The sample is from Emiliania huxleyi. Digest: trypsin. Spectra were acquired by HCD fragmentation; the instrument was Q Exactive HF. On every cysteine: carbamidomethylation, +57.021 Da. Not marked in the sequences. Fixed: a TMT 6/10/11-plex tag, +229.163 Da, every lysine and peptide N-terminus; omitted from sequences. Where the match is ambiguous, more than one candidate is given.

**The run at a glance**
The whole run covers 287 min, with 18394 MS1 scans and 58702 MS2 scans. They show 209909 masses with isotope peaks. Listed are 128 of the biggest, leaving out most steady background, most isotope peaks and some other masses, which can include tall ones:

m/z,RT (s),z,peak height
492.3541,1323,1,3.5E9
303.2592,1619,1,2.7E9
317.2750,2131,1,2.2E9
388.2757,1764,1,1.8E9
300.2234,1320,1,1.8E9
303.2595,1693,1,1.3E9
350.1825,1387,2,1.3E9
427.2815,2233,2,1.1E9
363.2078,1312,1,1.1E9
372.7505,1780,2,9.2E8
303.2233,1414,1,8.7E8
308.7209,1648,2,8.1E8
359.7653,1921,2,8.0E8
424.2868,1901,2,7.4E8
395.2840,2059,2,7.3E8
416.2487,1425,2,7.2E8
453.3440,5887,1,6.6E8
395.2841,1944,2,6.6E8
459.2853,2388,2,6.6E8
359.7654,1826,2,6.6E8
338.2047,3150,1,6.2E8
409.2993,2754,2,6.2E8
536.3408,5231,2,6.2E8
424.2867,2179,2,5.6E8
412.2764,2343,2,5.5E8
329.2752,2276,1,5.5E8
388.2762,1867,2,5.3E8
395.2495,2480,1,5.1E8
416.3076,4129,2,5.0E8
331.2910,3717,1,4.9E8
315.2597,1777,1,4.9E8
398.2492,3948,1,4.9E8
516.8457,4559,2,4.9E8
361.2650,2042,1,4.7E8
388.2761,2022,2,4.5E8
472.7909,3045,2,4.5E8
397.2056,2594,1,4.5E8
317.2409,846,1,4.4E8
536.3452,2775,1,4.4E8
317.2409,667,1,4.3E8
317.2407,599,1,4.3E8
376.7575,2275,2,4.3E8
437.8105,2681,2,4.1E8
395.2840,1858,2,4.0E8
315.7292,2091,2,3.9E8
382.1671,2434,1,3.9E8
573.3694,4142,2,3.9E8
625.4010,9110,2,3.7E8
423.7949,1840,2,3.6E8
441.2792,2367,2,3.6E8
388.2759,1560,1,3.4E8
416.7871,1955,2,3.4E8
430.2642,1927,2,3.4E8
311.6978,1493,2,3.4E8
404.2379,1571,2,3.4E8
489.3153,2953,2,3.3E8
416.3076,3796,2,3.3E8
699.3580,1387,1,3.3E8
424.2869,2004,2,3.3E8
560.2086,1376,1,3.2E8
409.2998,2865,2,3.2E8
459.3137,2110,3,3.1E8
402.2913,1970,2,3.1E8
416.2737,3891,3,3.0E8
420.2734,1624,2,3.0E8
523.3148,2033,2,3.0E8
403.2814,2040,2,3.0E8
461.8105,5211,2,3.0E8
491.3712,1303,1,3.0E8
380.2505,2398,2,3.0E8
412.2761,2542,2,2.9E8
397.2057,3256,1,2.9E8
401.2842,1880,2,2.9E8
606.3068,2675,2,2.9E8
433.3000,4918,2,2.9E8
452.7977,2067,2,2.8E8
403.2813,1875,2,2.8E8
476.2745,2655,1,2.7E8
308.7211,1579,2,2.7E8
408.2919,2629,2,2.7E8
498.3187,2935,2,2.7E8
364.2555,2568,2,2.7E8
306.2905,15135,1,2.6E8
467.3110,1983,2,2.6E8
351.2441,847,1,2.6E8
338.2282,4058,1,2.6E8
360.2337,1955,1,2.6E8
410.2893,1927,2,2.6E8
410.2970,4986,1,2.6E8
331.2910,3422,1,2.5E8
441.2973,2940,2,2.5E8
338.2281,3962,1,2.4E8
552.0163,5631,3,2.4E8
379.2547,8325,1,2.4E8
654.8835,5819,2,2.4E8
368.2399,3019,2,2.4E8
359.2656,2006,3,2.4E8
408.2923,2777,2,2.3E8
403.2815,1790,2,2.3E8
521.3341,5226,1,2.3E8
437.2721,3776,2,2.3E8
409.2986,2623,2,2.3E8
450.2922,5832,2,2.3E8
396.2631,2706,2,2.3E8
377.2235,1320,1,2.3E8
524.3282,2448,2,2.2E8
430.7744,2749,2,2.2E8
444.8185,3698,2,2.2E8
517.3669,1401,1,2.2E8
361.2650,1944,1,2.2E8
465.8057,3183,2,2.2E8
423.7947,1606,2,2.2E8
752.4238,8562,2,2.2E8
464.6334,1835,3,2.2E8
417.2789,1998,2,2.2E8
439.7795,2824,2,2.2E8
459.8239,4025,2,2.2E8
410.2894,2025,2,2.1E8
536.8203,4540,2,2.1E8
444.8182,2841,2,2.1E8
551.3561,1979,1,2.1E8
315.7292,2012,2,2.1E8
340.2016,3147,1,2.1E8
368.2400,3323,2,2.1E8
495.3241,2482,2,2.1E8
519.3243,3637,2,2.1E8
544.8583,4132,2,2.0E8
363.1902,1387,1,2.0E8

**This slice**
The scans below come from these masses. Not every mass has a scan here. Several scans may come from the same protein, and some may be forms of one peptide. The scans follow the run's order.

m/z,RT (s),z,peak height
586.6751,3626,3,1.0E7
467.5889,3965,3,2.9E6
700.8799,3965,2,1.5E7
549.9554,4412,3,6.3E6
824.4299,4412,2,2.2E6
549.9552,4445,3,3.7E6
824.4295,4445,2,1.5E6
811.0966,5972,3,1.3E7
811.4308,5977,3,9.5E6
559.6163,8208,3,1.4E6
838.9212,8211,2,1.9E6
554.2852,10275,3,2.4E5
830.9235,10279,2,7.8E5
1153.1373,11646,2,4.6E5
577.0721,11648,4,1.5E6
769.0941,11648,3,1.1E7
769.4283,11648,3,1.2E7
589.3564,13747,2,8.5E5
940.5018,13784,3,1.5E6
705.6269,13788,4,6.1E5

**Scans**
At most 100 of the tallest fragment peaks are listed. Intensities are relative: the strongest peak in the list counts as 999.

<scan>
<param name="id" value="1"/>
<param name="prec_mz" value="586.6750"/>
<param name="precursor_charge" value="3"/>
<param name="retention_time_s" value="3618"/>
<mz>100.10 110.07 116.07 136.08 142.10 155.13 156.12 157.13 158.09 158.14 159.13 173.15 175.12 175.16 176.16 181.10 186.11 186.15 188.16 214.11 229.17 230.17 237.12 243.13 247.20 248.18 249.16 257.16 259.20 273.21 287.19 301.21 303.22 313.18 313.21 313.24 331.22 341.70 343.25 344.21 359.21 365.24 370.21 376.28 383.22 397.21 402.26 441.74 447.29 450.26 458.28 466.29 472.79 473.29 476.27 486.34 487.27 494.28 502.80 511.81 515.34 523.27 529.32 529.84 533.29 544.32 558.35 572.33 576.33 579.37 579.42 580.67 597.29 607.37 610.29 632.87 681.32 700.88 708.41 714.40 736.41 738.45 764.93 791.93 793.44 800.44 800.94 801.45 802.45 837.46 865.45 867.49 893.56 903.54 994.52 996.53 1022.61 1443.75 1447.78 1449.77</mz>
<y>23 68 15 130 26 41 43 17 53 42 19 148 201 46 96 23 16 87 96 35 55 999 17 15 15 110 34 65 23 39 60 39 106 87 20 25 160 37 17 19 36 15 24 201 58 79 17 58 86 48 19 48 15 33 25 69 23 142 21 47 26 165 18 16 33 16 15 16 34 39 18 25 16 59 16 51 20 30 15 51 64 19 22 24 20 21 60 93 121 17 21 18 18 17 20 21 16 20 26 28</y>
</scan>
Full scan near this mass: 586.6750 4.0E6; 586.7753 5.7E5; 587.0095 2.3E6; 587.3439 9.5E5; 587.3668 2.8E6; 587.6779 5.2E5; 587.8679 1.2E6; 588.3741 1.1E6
Matched peaks: imm(Y) (136.08), tag ion (230.17), a1 (303.22), b1 (331.22), y1 (376.28), y3++ (447.29), a2 (466.29), b2-H2O (476.27), b2 (494.28), y4-H2O++ (502.80), y4++ (511.81), y5++ (576.33), a3 (579.37), prec-H2O+++ (580.67), b3 (607.37), y6++ (632.87), a4 (708.41), y7++ (714.40), b4 (736.41), a5 (837.46), b5 (865.45), y3 (893.56), y4 (1022.61)
Proposed sequence: TYIEECKK - firm

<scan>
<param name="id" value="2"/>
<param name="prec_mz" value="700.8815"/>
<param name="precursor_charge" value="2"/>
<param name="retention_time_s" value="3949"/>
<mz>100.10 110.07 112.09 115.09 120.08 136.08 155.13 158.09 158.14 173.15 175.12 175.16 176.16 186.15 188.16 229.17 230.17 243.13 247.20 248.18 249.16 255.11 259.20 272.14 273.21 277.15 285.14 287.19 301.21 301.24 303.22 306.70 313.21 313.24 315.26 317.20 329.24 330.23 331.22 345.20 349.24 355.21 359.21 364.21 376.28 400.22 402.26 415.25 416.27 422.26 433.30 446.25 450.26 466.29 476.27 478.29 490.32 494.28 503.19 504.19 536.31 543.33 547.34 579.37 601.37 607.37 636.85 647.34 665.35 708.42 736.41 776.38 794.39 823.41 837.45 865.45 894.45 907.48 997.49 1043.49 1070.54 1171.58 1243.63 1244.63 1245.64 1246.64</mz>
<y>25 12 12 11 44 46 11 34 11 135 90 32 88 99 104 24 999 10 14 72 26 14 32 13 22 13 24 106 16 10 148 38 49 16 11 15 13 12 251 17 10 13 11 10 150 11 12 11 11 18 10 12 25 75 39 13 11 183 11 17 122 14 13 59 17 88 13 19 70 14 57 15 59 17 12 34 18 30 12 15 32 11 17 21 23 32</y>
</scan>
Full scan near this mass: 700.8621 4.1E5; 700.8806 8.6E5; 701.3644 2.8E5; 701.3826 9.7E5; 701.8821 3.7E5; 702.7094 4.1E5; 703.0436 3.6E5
Compared with scan 1, the neutral mass is about 357.25 Da lighter. The peaks in common include that scan's b1, b2, b3, b4, b5 and y1. Moved by the same mass: scan 1's y3 to 536.31 (y2 here), y4 to 665.35 (y3 here).
Matched peaks: imm(Y) (136.08), tag ion (230.17), a1 (303.22), b1 (331.22), y1 (376.28), a2 (466.29), b2-H2O (476.27), b2 (494.28), y2 (536.31), a3 (579.37), b3 (607.37), y3-H2O (647.34), y3 (665.35), a4 (708.42), b4 (736.41), y4-H2O (776.38), y4 (794.39), a5 (837.45), b5 (865.45), y5 (907.48), y6 (1070.54)
Proposed sequence: TYIEECK - firm

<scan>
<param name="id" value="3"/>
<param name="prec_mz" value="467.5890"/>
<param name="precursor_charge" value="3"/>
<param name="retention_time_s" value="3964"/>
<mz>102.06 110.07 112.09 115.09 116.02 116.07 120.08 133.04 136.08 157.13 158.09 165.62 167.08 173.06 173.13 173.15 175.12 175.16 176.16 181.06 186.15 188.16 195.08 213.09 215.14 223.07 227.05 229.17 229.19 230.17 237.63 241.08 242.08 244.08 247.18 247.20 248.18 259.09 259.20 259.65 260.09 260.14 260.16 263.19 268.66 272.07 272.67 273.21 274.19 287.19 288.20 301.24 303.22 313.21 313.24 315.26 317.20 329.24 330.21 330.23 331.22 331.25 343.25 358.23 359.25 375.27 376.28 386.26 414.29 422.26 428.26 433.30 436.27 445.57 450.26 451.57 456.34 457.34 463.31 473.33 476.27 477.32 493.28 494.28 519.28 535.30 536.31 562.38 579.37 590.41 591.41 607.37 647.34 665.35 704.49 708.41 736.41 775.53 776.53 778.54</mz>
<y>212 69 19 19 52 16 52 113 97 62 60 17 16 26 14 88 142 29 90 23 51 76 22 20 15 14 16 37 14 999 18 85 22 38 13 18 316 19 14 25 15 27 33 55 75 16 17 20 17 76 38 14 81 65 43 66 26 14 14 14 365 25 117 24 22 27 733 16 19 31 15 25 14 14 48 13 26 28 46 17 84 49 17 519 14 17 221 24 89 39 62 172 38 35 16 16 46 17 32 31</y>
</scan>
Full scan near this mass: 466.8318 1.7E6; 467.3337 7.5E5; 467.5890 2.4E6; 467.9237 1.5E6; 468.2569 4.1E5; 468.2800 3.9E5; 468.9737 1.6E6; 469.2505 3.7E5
The same neutral mass as scan 2, in a different charge state and at about the same time. Shared peaks include that scan's b1, b2, b3, b4, y1, y2 and y3.
Matched peaks: imm(E) (102.06), imm(C(cam)) (133.04), imm(Y) (136.08), tag ion (230.17), y2-NH3++ (260.14), y2++ (268.66), a1 (303.22), b1 (331.22), y1-NH3 (359.25), y1 (376.28), b2-H2O (476.27), b2 (494.28), y2-NH3 (519.28), y2 (536.31), a3 (579.37), b3 (607.37), y3-H2O (647.34), y3 (665.35), a4 (708.41), b4 (736.41)
Proposed sequence: TYIEECK - firm

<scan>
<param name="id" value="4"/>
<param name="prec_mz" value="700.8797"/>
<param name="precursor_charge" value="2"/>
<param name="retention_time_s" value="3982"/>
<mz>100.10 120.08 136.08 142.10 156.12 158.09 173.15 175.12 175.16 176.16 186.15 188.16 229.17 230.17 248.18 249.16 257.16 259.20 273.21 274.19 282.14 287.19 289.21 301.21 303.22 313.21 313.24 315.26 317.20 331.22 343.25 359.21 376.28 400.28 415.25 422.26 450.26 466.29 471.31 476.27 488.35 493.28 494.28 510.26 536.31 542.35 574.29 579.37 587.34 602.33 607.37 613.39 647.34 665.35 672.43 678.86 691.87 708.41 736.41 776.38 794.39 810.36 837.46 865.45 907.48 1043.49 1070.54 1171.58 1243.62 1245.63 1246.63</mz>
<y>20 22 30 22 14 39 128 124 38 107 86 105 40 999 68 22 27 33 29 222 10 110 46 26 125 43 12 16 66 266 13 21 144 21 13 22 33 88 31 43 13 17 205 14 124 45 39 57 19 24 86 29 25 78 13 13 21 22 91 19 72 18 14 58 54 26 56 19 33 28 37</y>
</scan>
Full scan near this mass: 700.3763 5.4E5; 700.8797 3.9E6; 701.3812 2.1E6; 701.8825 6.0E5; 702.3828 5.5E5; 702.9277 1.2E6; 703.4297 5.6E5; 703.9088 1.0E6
The same neutral mass as scan 3, in a different charge state and at about the same time. The peaks in common include that scan's b1, b2, b3, b4, y1, y2 and y3.
Matched peaks: imm(Y) (136.08), tag ion (230.17), a1 (303.22), b1 (331.22), y1 (376.28), a2 (466.29), b2-H2O (476.27), b2 (494.28), y2 (536.31), a3 (579.37), b3 (607.37), y3-H2O (647.34), y3 (665.35), prec-H2O++ (691.87), a4 (708.41), b4 (736.41), y4-H2O (776.38), y4 (794.39), a5 (837.46), b5 (865.45), y5 (907.48), y6 (1070.54)
Proposed sequence: TYIEECK - firm

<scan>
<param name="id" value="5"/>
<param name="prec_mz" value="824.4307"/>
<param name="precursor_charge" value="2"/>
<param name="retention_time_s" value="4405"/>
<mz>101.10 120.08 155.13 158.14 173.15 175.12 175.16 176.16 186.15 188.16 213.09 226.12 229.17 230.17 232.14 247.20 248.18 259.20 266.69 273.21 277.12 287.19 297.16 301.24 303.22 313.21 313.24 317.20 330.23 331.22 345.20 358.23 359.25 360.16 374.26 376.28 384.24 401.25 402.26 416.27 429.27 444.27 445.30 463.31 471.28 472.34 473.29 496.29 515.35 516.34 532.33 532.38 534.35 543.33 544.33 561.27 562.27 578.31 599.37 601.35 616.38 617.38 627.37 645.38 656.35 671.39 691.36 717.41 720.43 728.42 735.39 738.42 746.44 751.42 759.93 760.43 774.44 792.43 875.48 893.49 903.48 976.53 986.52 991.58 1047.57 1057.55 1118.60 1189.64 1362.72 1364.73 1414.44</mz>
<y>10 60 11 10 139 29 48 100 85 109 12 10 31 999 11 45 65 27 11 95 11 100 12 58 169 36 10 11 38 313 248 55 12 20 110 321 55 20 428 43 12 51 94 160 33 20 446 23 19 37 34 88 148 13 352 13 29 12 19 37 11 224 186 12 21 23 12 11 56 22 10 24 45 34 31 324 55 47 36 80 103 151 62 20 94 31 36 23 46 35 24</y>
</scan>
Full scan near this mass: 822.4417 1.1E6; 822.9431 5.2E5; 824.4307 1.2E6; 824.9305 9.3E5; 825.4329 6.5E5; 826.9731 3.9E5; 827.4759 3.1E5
Matched peaks: imm(F) (120.08), tag ion (230.17), a1 (303.22), b1 (331.22), y1-NH3 (359.25), a2 (374.26), y1 (376.28), b2-H2O (384.24), b2 (402.26), a3 (445.30), y2 (463.31), b3 (473.29), y3-H2O (516.34), y3 (534.35), b4 (544.33), y4-CH4SO (617.38), b5-CH4SO (627.37), b5 (691.36), b6-CH4SO (774.44), prec-CH4SO++ (792.43), y6-CH4SO (893.49), b7-CH4SO (903.48)
Proposed sequence: TAAAM(ox)FEM(ox)ASK - firm

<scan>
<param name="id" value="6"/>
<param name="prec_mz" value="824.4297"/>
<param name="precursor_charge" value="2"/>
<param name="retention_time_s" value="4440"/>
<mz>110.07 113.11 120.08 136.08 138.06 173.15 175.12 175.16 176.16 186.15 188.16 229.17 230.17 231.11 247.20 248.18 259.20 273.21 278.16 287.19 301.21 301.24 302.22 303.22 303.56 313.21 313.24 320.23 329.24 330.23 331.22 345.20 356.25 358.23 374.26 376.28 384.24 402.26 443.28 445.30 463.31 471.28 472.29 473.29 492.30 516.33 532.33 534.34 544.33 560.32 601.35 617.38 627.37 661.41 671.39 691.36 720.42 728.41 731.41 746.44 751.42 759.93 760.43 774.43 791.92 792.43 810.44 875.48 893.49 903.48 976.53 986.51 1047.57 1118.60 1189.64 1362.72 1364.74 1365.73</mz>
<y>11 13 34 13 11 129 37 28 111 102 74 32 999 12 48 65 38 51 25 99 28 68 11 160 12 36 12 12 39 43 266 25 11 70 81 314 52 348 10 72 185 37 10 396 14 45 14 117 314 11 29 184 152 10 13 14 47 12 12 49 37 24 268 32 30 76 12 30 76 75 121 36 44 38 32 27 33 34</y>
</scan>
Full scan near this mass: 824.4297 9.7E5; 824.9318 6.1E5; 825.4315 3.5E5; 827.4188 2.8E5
The same precursor as scan 5. Recurring here: that scan's b1, b2, b3, b4, b5, y1, y2 and y3.
Matched peaks: imm(F) (120.08), tag ion (230.17), a1 (303.22), b1 (331.22), a2 (374.26), y1 (376.28), b2-H2O (384.24), b2 (402.26), a3 (445.30), y2 (463.31), b3 (473.29), y3-H2O (516.33), y3 (534.34), b4 (544.33), y4-CH4SO (617.38), b5-CH4SO (627.37), b5 (691.36), b6-CH4SO (774.43), prec-CH4SO++ (792.43), y6-CH4SO (893.49), b7-CH4SO (903.48)
Proposed sequence: TAAAM(ox)FEM(ox)ASK - firm

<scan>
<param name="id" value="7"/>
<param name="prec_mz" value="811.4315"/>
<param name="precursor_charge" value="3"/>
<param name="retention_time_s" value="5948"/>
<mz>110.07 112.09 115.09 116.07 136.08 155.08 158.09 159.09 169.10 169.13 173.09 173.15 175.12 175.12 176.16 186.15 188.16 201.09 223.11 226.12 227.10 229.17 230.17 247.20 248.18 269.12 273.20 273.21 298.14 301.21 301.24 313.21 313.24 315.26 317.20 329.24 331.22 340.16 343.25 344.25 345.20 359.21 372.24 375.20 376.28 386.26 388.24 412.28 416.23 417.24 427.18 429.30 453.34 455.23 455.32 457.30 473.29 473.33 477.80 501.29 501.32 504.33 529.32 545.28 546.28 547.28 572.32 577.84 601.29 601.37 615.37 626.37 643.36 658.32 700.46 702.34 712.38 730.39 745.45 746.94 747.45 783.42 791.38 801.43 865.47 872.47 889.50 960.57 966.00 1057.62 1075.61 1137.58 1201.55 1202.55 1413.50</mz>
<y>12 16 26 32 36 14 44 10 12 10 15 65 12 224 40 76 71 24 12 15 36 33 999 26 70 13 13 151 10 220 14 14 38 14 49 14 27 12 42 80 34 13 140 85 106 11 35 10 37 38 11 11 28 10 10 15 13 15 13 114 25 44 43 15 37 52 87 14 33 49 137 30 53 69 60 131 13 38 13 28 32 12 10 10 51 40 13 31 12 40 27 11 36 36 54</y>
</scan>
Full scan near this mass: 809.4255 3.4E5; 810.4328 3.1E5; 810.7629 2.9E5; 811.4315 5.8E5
Matched peaks: imm(R-NH3) (112.09), y1-NH3 (158.09), imm(W) (159.09), y1 (175.12), tag ion (230.17), a1 (273.21), int(PEA) (298.14), b1 (301.21), a2 (344.25), b2 (372.24), y3 (375.20), int(PEAE) (427.18), a3 (473.29), b3 (501.29), b4 (572.32), y5 (601.29), b9++ (615.37), b5 (643.36), y6 (702.34), b6-H2O (712.38), b6 (730.39), b7-H2O (783.42), b7 (801.43), b8 (872.47), y10 (1201.55), y10 isotope (1202.55)
Proposed sequence: AAEAASAAKPWTDTPEAER with an M+2 precursor - firm

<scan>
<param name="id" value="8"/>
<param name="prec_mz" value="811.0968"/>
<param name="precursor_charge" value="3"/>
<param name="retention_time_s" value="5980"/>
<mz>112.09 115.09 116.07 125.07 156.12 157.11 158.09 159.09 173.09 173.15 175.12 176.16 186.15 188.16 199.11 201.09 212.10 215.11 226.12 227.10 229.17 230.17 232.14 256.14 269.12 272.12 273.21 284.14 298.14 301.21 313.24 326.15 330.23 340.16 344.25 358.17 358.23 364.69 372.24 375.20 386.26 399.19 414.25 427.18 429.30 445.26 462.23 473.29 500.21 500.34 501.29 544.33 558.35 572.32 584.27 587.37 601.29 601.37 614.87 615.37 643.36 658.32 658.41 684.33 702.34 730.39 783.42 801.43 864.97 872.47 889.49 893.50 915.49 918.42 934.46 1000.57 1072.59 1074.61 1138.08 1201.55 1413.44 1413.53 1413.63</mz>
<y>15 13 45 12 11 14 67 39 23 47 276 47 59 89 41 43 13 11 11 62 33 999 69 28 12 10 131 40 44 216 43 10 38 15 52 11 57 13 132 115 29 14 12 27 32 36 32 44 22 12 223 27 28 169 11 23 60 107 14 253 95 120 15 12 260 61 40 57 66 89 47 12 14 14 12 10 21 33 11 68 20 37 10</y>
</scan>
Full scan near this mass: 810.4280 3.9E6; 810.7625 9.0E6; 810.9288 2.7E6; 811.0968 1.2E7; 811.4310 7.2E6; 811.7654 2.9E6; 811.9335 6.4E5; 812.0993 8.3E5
Matched peaks: imm(R-NH3) (112.09), y1-H2O (157.11), y1-NH3 (158.09), imm(W) (159.09), int(AE-CO) (173.09), y1 (175.12), int(TP) (199.11), int(AE) (201.09), int(PE) (227.10), tag ion (230.17), int(PW-CO) (256.14), int(AEA) (272.12), a1 (273.21), int(PW) (284.14), int(PEA) (298.14), b1 (301.21), a2 (344.25), y3-NH3 (358.17), b2 (372.24), y3 (375.20), int(TPEA) (399.19), int(PEAE) (427.18), int(AK) (429.30), a3 (473.29), int(PWTD) (500.21), int(AAK) (500.34), b3 (501.29), a4 (544.33), b4 (572.32), y5-NH3 (584.27), int(SAAK) (587.37), y5 (601.29), b9++ (615.37), b5 (643.36), y6-H2O (684.33), y6 (702.34), b6 (730.39), b7-H2O (783.42), b7 (801.43), b13++ (864.97), b8 (872.47), b14++ (915.49), y8 (918.42), y10 (1201.55)
Proposed sequence: AAEAASAAKPWTDTPEAER with an M+1 precursor - firm

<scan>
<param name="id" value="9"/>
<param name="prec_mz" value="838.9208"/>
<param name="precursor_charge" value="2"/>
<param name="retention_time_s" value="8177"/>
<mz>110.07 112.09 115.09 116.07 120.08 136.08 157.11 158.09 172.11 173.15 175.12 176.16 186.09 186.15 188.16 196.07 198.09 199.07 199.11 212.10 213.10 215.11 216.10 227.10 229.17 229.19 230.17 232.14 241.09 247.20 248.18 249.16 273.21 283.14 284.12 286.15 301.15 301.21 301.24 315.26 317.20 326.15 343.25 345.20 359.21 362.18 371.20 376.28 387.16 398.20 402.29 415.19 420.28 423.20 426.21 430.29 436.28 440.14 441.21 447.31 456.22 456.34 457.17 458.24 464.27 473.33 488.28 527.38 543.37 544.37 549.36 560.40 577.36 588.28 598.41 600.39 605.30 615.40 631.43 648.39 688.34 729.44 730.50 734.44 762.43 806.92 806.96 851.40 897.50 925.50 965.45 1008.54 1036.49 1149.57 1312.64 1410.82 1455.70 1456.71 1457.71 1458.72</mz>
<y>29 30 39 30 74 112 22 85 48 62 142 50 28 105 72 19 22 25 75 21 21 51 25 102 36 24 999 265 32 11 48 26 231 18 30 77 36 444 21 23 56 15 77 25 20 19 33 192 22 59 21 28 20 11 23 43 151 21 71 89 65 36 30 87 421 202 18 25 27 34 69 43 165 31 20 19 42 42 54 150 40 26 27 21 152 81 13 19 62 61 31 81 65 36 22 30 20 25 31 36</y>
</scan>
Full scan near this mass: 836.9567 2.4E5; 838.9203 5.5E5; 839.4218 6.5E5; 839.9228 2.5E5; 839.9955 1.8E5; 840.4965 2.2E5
Matched peaks: imm(R-NH3) (112.09), imm(F) (120.08), imm(Y) (136.08), y1-H2O (157.11), y1-NH3 (158.09), y1 (175.12), y2-NH3 (215.11), tag ion (230.17), y2 (232.14), a1 (273.21), int(PEG) (284.12), b1 (301.21), a2 (436.28), y4-NH3 (441.21), y4 (458.24), b2 (464.27), a3 (549.36), b3 (577.36), y5-NH3 (588.28), y5 (605.30), b4 (648.39), y6-CH4SO (688.34), a5 (734.44), b5 (762.43), prec-CH4SO++ (806.92), y7-CH4SO (851.40), a6 (897.50), b6 (925.50), y8-CH4SO (965.45), b7-CH4SO (1008.54), y9-CH4SO (1036.49), y10-CH4SO (1149.57), y11-CH4SO (1312.64)
Proposed sequence: AYIANYM(ox)FPEGR - firm

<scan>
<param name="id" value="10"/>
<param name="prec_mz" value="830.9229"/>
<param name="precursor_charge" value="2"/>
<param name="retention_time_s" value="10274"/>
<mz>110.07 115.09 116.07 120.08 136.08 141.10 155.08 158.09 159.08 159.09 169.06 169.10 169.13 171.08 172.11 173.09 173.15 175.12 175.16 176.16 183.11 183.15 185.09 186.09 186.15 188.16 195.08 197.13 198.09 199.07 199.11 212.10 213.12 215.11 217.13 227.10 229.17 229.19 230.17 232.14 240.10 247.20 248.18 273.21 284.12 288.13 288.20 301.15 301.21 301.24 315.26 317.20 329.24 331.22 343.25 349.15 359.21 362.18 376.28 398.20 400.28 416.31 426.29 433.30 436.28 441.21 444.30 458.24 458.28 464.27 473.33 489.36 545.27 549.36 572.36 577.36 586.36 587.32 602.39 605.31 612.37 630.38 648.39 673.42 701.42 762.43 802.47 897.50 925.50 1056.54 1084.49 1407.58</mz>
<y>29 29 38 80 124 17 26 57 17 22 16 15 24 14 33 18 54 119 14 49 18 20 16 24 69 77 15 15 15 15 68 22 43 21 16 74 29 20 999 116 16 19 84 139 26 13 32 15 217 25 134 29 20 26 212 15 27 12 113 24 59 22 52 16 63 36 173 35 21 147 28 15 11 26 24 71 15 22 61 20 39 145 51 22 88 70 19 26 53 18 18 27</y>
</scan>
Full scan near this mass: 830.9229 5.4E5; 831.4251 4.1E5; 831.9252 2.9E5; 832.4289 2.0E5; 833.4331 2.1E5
Against scan 9, the neutral mass is about 16.00 Da lighter. Shared peaks include scan 9's b3, b4, b5, b6, y1, y2, y4 and y5.
Matched peaks: imm(F) (120.08), imm(Y) (136.08), y1-NH3 (158.09), y1 (175.12), y2-NH3 (215.11), tag ion (230.17), y2 (232.14), a1 (273.21), int(PEG) (284.12), b1 (301.21), int(ANY) (349.15), a2 (436.28), y4-NH3 (441.21), y4 (458.24), b2 (464.27), a3 (549.36), b3 (577.36), y5 (605.31), b4-H2O (630.38), b4 (648.39), b5 (762.43), a6 (897.50), b6 (925.50), b7 (1056.54), y9 (1084.49)
Proposed sequence: AYIANYMFPEGR - firm

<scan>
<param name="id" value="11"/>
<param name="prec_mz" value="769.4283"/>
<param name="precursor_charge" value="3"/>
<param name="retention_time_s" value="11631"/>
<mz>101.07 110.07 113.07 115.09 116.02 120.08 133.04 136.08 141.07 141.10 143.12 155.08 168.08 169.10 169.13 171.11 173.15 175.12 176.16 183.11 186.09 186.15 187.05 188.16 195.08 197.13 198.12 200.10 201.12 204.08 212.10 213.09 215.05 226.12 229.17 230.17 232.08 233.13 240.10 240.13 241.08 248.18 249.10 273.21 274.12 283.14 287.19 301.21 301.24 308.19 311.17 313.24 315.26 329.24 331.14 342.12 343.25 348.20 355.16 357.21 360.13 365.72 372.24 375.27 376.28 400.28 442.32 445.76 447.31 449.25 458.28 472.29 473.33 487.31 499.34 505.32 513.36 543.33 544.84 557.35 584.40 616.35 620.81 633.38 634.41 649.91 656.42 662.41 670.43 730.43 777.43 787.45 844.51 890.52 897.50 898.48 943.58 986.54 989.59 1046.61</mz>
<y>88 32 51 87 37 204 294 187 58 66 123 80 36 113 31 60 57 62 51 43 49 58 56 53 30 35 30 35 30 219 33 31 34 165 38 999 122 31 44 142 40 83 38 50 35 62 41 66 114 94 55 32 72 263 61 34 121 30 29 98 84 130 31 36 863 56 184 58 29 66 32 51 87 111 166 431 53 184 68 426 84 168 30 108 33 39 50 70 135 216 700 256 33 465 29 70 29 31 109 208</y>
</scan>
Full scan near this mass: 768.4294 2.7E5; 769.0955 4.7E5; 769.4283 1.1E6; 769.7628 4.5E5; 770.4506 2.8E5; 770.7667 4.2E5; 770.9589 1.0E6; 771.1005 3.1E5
Matched peaks: imm(Q) (101.07), imm(C(cam)) (133.04), imm(Y) (136.08), int(LG-CO) (143.12), int(GP) (155.08), int(LG) (171.11), int(QG) (186.09), int(PQ-CO) (198.12), int(AQ) (200.10), int(CA-CO) (204.08), int(PQ) (226.12), tag ion (230.17), int(CA) (232.08), int(LC) (274.12), int(QGP) (283.14), a1 (301.24), y3-H2O++ (308.19), b1 (329.24), int(GLC) (331.14), int(PQE) (355.16), y4-NH3++ (357.21), int(CAQ) (360.13), y4++ (365.72), y1 (376.28), b2 (442.32), y6-H2O++ (449.25), y2-H2O (487.31), b3 (499.34), y2 (505.32), y3-NH3 (616.35), y3 (633.38), a4 (634.41), b4 (662.41), y4 (730.43), b5 (777.43), y5 (787.45), b6 (890.52), y6-H2O (897.50), y6-NH3 (898.48), y7 (986.54), b7 (989.59), b8 (1046.61)
Proposed sequence: VLGYDLVGLCAQGPQEK with an M+1 precursor - firm

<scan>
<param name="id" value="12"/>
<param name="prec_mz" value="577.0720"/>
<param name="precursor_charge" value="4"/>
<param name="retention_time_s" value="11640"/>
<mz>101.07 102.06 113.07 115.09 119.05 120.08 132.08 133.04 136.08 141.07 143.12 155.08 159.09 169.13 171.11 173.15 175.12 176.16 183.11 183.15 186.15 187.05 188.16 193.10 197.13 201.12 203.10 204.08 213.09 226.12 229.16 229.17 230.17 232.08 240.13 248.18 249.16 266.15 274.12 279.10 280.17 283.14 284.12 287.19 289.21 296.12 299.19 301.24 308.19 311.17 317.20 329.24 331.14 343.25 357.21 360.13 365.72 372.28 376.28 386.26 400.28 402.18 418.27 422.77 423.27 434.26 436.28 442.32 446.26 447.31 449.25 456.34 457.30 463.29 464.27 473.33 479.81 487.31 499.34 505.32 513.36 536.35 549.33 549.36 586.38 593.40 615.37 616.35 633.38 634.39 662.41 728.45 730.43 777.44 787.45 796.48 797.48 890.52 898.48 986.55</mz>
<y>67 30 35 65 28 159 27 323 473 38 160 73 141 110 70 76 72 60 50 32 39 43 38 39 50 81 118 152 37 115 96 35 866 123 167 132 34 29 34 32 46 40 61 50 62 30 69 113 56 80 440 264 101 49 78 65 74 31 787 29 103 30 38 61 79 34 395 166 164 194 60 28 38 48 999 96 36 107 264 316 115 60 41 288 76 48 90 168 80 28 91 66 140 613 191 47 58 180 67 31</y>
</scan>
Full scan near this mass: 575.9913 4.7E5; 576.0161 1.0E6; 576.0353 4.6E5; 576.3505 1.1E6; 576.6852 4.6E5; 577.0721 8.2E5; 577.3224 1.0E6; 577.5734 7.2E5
Matched peaks: imm(Q) (101.07), imm(E) (102.06), imm(C(cam)) (133.04), imm(Y) (136.08), tag ion (230.17), int(QGP) (283.14), a1 (301.24), y3-H2O++ (308.19), b1 (329.24), int(GLC) (331.14), y4-NH3++ (357.21), int(CAQ) (360.13), y4++ (365.72), y1 (376.28), int(GLCA) (402.18), b2 (442.32), y6-H2O++ (449.25), y2-H2O (487.31), b3 (499.34), y2 (505.32), y3-H2O (615.37), y3-NH3 (616.35), y3 (633.38), b4 (662.41), y4 (730.43), b5 (777.44), y5 (787.45), b6 (890.52), y6-NH3 (898.48), y7 (986.55)
Proposed sequence: VLGYDLVGLCAQGPQEK - firm

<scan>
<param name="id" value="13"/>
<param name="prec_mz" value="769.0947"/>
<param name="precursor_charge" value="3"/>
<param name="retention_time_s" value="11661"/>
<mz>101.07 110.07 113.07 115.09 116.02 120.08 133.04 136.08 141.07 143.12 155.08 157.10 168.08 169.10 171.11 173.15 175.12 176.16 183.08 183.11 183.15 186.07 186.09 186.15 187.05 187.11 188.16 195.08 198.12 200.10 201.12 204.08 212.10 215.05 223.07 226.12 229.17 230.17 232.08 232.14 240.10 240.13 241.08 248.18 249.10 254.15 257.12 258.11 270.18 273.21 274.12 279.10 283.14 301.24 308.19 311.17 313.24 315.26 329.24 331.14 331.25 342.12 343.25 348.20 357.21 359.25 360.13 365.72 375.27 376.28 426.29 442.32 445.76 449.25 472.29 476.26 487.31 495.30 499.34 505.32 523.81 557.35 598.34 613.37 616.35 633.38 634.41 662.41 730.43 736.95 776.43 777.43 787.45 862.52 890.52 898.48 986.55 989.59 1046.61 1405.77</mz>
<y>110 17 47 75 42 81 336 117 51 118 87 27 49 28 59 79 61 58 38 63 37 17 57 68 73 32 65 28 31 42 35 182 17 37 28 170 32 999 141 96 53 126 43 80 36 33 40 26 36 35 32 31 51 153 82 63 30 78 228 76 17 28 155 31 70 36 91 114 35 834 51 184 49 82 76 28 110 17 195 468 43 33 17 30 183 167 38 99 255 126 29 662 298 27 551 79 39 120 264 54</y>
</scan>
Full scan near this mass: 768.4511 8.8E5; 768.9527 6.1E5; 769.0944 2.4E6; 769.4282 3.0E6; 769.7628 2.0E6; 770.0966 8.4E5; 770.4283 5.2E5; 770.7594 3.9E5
The same neutral mass as scan 12, at another charge and at about the same time. Shared peaks include that scan's b6, y1, y2, y3, y4, y4++, y5 and y7.
Matched peaks: imm(Q) (101.07), imm(C(cam)) (133.04), imm(Y) (136.08), int(LG-CO) (143.12), int(GP) (155.08), int(VG) (157.10), int(LG) (171.11), int(QG) (186.09), int(PQ-CO) (198.12), int(AQ) (200.10), int(CA-CO) (204.08), int(PQ) (226.12), tag ion (230.17), int(CA) (232.08), int(QE-H2O) (240.10), int(AQG) (257.12), int(QE) (258.11), int(LVG) (270.18), int(LC) (274.12), int(YD) (279.10), int(QGP) (283.14), a1 (301.24), y3-H2O++ (308.19), b1 (329.24), int(GLC) (331.14), y4-NH3++ (357.21), y1-NH3 (359.25), int(CAQ) (360.13), y4++ (365.72), y1 (376.28), b2 (442.32), y6-H2O++ (449.25), y2-H2O (487.31), b3 (499.34), y2 (505.32), y3-NH3 (616.35), y3 (633.38), a4 (634.41), b4 (662.41), y4 (730.43), b5 (777.43), y5 (787.45), a6 (862.52), b6 (890.52), y6-NH3 (898.48), y7 (986.55), b7 (989.59), b8 (1046.61)
Proposed sequence: VLGYDLVGLCAQGPQEK - firm

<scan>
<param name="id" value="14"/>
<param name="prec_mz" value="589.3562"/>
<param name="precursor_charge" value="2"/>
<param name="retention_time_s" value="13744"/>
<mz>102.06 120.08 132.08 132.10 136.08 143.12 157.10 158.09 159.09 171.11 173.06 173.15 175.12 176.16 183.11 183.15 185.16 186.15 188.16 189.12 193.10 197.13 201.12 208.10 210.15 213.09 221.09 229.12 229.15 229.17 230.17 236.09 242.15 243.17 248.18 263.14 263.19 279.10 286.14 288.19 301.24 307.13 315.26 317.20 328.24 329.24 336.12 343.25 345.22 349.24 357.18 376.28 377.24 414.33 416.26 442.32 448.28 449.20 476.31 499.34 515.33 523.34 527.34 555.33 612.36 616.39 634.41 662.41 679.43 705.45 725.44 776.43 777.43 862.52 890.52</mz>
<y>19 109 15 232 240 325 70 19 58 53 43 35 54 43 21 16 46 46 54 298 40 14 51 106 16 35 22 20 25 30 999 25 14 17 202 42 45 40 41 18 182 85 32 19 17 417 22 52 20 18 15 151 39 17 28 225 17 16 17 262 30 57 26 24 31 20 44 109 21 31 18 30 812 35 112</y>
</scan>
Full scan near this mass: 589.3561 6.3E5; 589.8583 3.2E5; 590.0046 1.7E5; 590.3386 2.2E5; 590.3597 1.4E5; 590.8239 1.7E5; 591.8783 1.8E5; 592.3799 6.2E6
Against scan 12, this peptide measures about 1127.56 Da lighter. Recurring here: scan 12's b1, b2, b3, b4, b5 and b6.
Matched peaks: y1 (132.10), imm(Y) (136.08), int(VG) (157.10), y2-H2O (171.11), y2 (189.12), int(GY-CO) (193.10), int(DL-CO) (201.12), int(GY) (221.09), int(DL) (229.12), tag ion (230.17), int(YD) (279.10), y3 (288.19), a1 (301.24), b1 (329.24), int(GYD) (336.12), a2 (414.33), b2 (442.32), int(LGYD) (449.20), b3 (499.34), a4 (634.41), b4 (662.41), b5 (777.43), a6 (862.52), b6 (890.52)
Proposed sequence: VLGYDLVGL - firm

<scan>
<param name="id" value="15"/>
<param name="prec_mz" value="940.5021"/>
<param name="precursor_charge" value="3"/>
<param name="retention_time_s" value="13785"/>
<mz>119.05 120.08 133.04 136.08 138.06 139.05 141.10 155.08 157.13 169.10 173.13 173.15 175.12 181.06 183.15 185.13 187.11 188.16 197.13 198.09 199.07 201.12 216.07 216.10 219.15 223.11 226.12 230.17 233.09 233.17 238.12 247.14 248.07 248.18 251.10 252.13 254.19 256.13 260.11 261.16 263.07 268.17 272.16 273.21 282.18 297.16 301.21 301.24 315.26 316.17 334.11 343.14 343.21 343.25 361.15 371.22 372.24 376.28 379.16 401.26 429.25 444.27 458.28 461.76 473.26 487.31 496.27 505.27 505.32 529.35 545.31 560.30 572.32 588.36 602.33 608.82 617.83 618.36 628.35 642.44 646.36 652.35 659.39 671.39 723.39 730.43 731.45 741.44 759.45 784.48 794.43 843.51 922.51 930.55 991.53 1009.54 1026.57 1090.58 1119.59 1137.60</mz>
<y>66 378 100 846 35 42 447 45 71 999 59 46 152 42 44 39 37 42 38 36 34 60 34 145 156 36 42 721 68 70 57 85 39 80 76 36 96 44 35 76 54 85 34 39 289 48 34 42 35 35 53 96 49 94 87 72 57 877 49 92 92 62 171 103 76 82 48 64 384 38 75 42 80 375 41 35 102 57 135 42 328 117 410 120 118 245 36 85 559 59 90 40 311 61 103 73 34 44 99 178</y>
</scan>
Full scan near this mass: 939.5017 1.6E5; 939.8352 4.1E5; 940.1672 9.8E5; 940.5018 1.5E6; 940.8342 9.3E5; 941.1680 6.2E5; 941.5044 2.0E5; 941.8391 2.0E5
Matched peaks: imm(F) (120.08), imm(C(cam)) (133.04), imm(Y) (136.08), tag ion (230.17), int(SLA) (272.16), int(PAI) (282.18), int(QPA) (297.16), a1 (315.26), int(CSL-H2O) (343.14), b1 (343.25), int(CSL) (361.15), y1 (376.28), int(YSQ) (379.16), int(PAIF) (429.25), b2 (458.28), y2-H2O (487.31), y2 (505.32), b3 (545.31), y3-CH4SO (588.36), a4 (618.36), b4-H2O (628.35), b4 (646.36), y3 (652.35), y4-CH4SO (659.39), y4 (723.39), y5-CH4SO (730.43), a5 (731.45), b5-H2O (741.44), b5 (759.45), y5 (794.43), y6-CH4SO (843.51), b6 (922.51), y7-CH4SO (930.55), b7-H2O (991.53), b7 (1009.54), y8-CH4SO (1090.58), b8-H2O (1119.59), b8 (1137.60)
Proposed sequence: LDSTLYSQPAIFVCSLAAM(ox)EK with an M+1 precursor - firm

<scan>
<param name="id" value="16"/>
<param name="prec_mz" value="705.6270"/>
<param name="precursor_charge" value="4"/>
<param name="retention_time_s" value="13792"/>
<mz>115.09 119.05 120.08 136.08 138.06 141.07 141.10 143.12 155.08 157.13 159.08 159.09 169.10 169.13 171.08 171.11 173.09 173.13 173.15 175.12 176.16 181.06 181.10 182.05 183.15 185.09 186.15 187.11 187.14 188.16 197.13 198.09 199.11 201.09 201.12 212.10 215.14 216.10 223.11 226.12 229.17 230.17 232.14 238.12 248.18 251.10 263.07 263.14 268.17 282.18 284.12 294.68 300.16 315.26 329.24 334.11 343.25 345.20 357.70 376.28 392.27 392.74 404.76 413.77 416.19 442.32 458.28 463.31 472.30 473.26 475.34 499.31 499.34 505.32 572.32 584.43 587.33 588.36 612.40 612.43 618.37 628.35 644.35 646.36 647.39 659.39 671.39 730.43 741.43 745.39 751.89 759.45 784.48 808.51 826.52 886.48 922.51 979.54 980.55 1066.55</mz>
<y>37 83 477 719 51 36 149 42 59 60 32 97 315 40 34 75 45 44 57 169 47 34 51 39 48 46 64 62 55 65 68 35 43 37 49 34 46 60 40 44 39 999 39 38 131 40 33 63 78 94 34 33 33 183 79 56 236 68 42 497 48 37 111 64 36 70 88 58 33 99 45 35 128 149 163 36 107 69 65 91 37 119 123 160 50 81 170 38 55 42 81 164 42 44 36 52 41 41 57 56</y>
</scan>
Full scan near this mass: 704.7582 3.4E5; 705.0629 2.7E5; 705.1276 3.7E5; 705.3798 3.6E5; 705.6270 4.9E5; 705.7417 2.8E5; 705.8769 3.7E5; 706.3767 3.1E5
Matched peaks: imm(F) (120.08), imm(Y) (136.08), tag ion (230.17), int(PAI) (282.18), a1 (315.26), b1 (343.25), y1 (376.28), b2 (458.28), y2 (505.32), y3-CH4SO (588.36), a4 (618.37), b4-H2O (628.35), b4 (646.36), y4-CH4SO (659.39), y5-CH4SO (730.43), b5-H2O (741.43), b5 (759.45), b6 (922.51)
Proposed sequence: LDSTLYSQPAIFVCSLAAM(ox)EK with an M+1 precursor - good

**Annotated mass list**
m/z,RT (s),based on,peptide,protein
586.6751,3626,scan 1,TYIEECKK,Malonyl-CoA:ACP transacylase [] (R1FGL6)
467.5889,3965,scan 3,TYIEECK,Malonyl-CoA:ACP transacylase [] (R1FGL6)
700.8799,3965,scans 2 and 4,TYIEECK,Malonyl-CoA:ACP transacylase [] (R1FGL6)
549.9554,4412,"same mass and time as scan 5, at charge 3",TAAAM(ox)FEM(ox)ASK,Malonyl-CoA:ACP transacylase [] (R1FGL6)
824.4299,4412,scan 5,TAAAM(ox)FEM(ox)ASK,Malonyl-CoA:ACP transacylase [] (R1FGL6)
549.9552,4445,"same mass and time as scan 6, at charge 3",TAAAM(ox)FEM(ox)ASK,Malonyl-CoA:ACP transacylase [] (R1FGL6)
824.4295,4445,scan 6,TAAAM(ox)FEM(ox)ASK,Malonyl-CoA:ACP transacylase [] (R1FGL6)
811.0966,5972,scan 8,AAEAASAAKPWTDTPEAER with an M+1 precursor,Malonyl-CoA:ACP transacylase [] (R1FGL6)
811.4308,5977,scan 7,AAEAASAAKPWTDTPEAER with an M+2 precursor,Malonyl-CoA:ACP transacylase [] (R1FGL6)
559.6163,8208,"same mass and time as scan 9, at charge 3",AYIANYM(ox)FPEGR,a variant or close relative of Malonyl-CoA:ACP transacylase [] (R1FGL6)
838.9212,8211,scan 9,AYIANYM(ox)FPEGR,a variant or close relative of Malonyl-CoA:ACP transacylase [] (R1FGL6)
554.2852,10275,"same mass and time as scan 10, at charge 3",AYIANYMFPEGR,a variant or close relative of Malonyl-CoA:ACP transacylase [] (R1FGL6)
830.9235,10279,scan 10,AYIANYMFPEGR,a variant or close relative of Malonyl-CoA:ACP transacylase [] (R1FGL6)
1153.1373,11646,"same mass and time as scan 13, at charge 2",VLGYDLVGLCAQGPQEK,Malonyl-CoA:ACP transacylase [] (R1FGL6)
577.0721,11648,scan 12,VLGYDLVGLCAQGPQEK,Malonyl-CoA:ACP transacylase [] (R1FGL6)
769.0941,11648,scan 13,VLGYDLVGLCAQGPQEK,Malonyl-CoA:ACP transacylase [] (R1FGL6)
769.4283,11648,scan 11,VLGYDLVGLCAQGPQEK with an M+1 precursor,Malonyl-CoA:ACP transacylase [] (R1FGL6)
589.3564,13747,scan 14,VLGYDLVGL,Malonyl-CoA:ACP transacylase [] (R1FGL6)
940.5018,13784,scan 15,LDSTLYSQPAIFVCSLAAM(ox)EK with an M+1 precursor,Malonyl-CoA:ACP transacylase [] (R1FGL6)
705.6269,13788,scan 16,LDSTLYSQPAIFVCSLAAM(ox)EK with an M+1 precursor,Malonyl-CoA:ACP transacylase [] (R1FGL6)

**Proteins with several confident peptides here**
- Scans 1, 2, 3, 4, 5, 6, 7, 8, 9, 10, 11, 12, 13, 14, 15 and 16: 8 peptides of Malonyl-CoA:ACP transacylase [] (EMIHUDRAFT_62772, R1FGL6) or of its close relatives.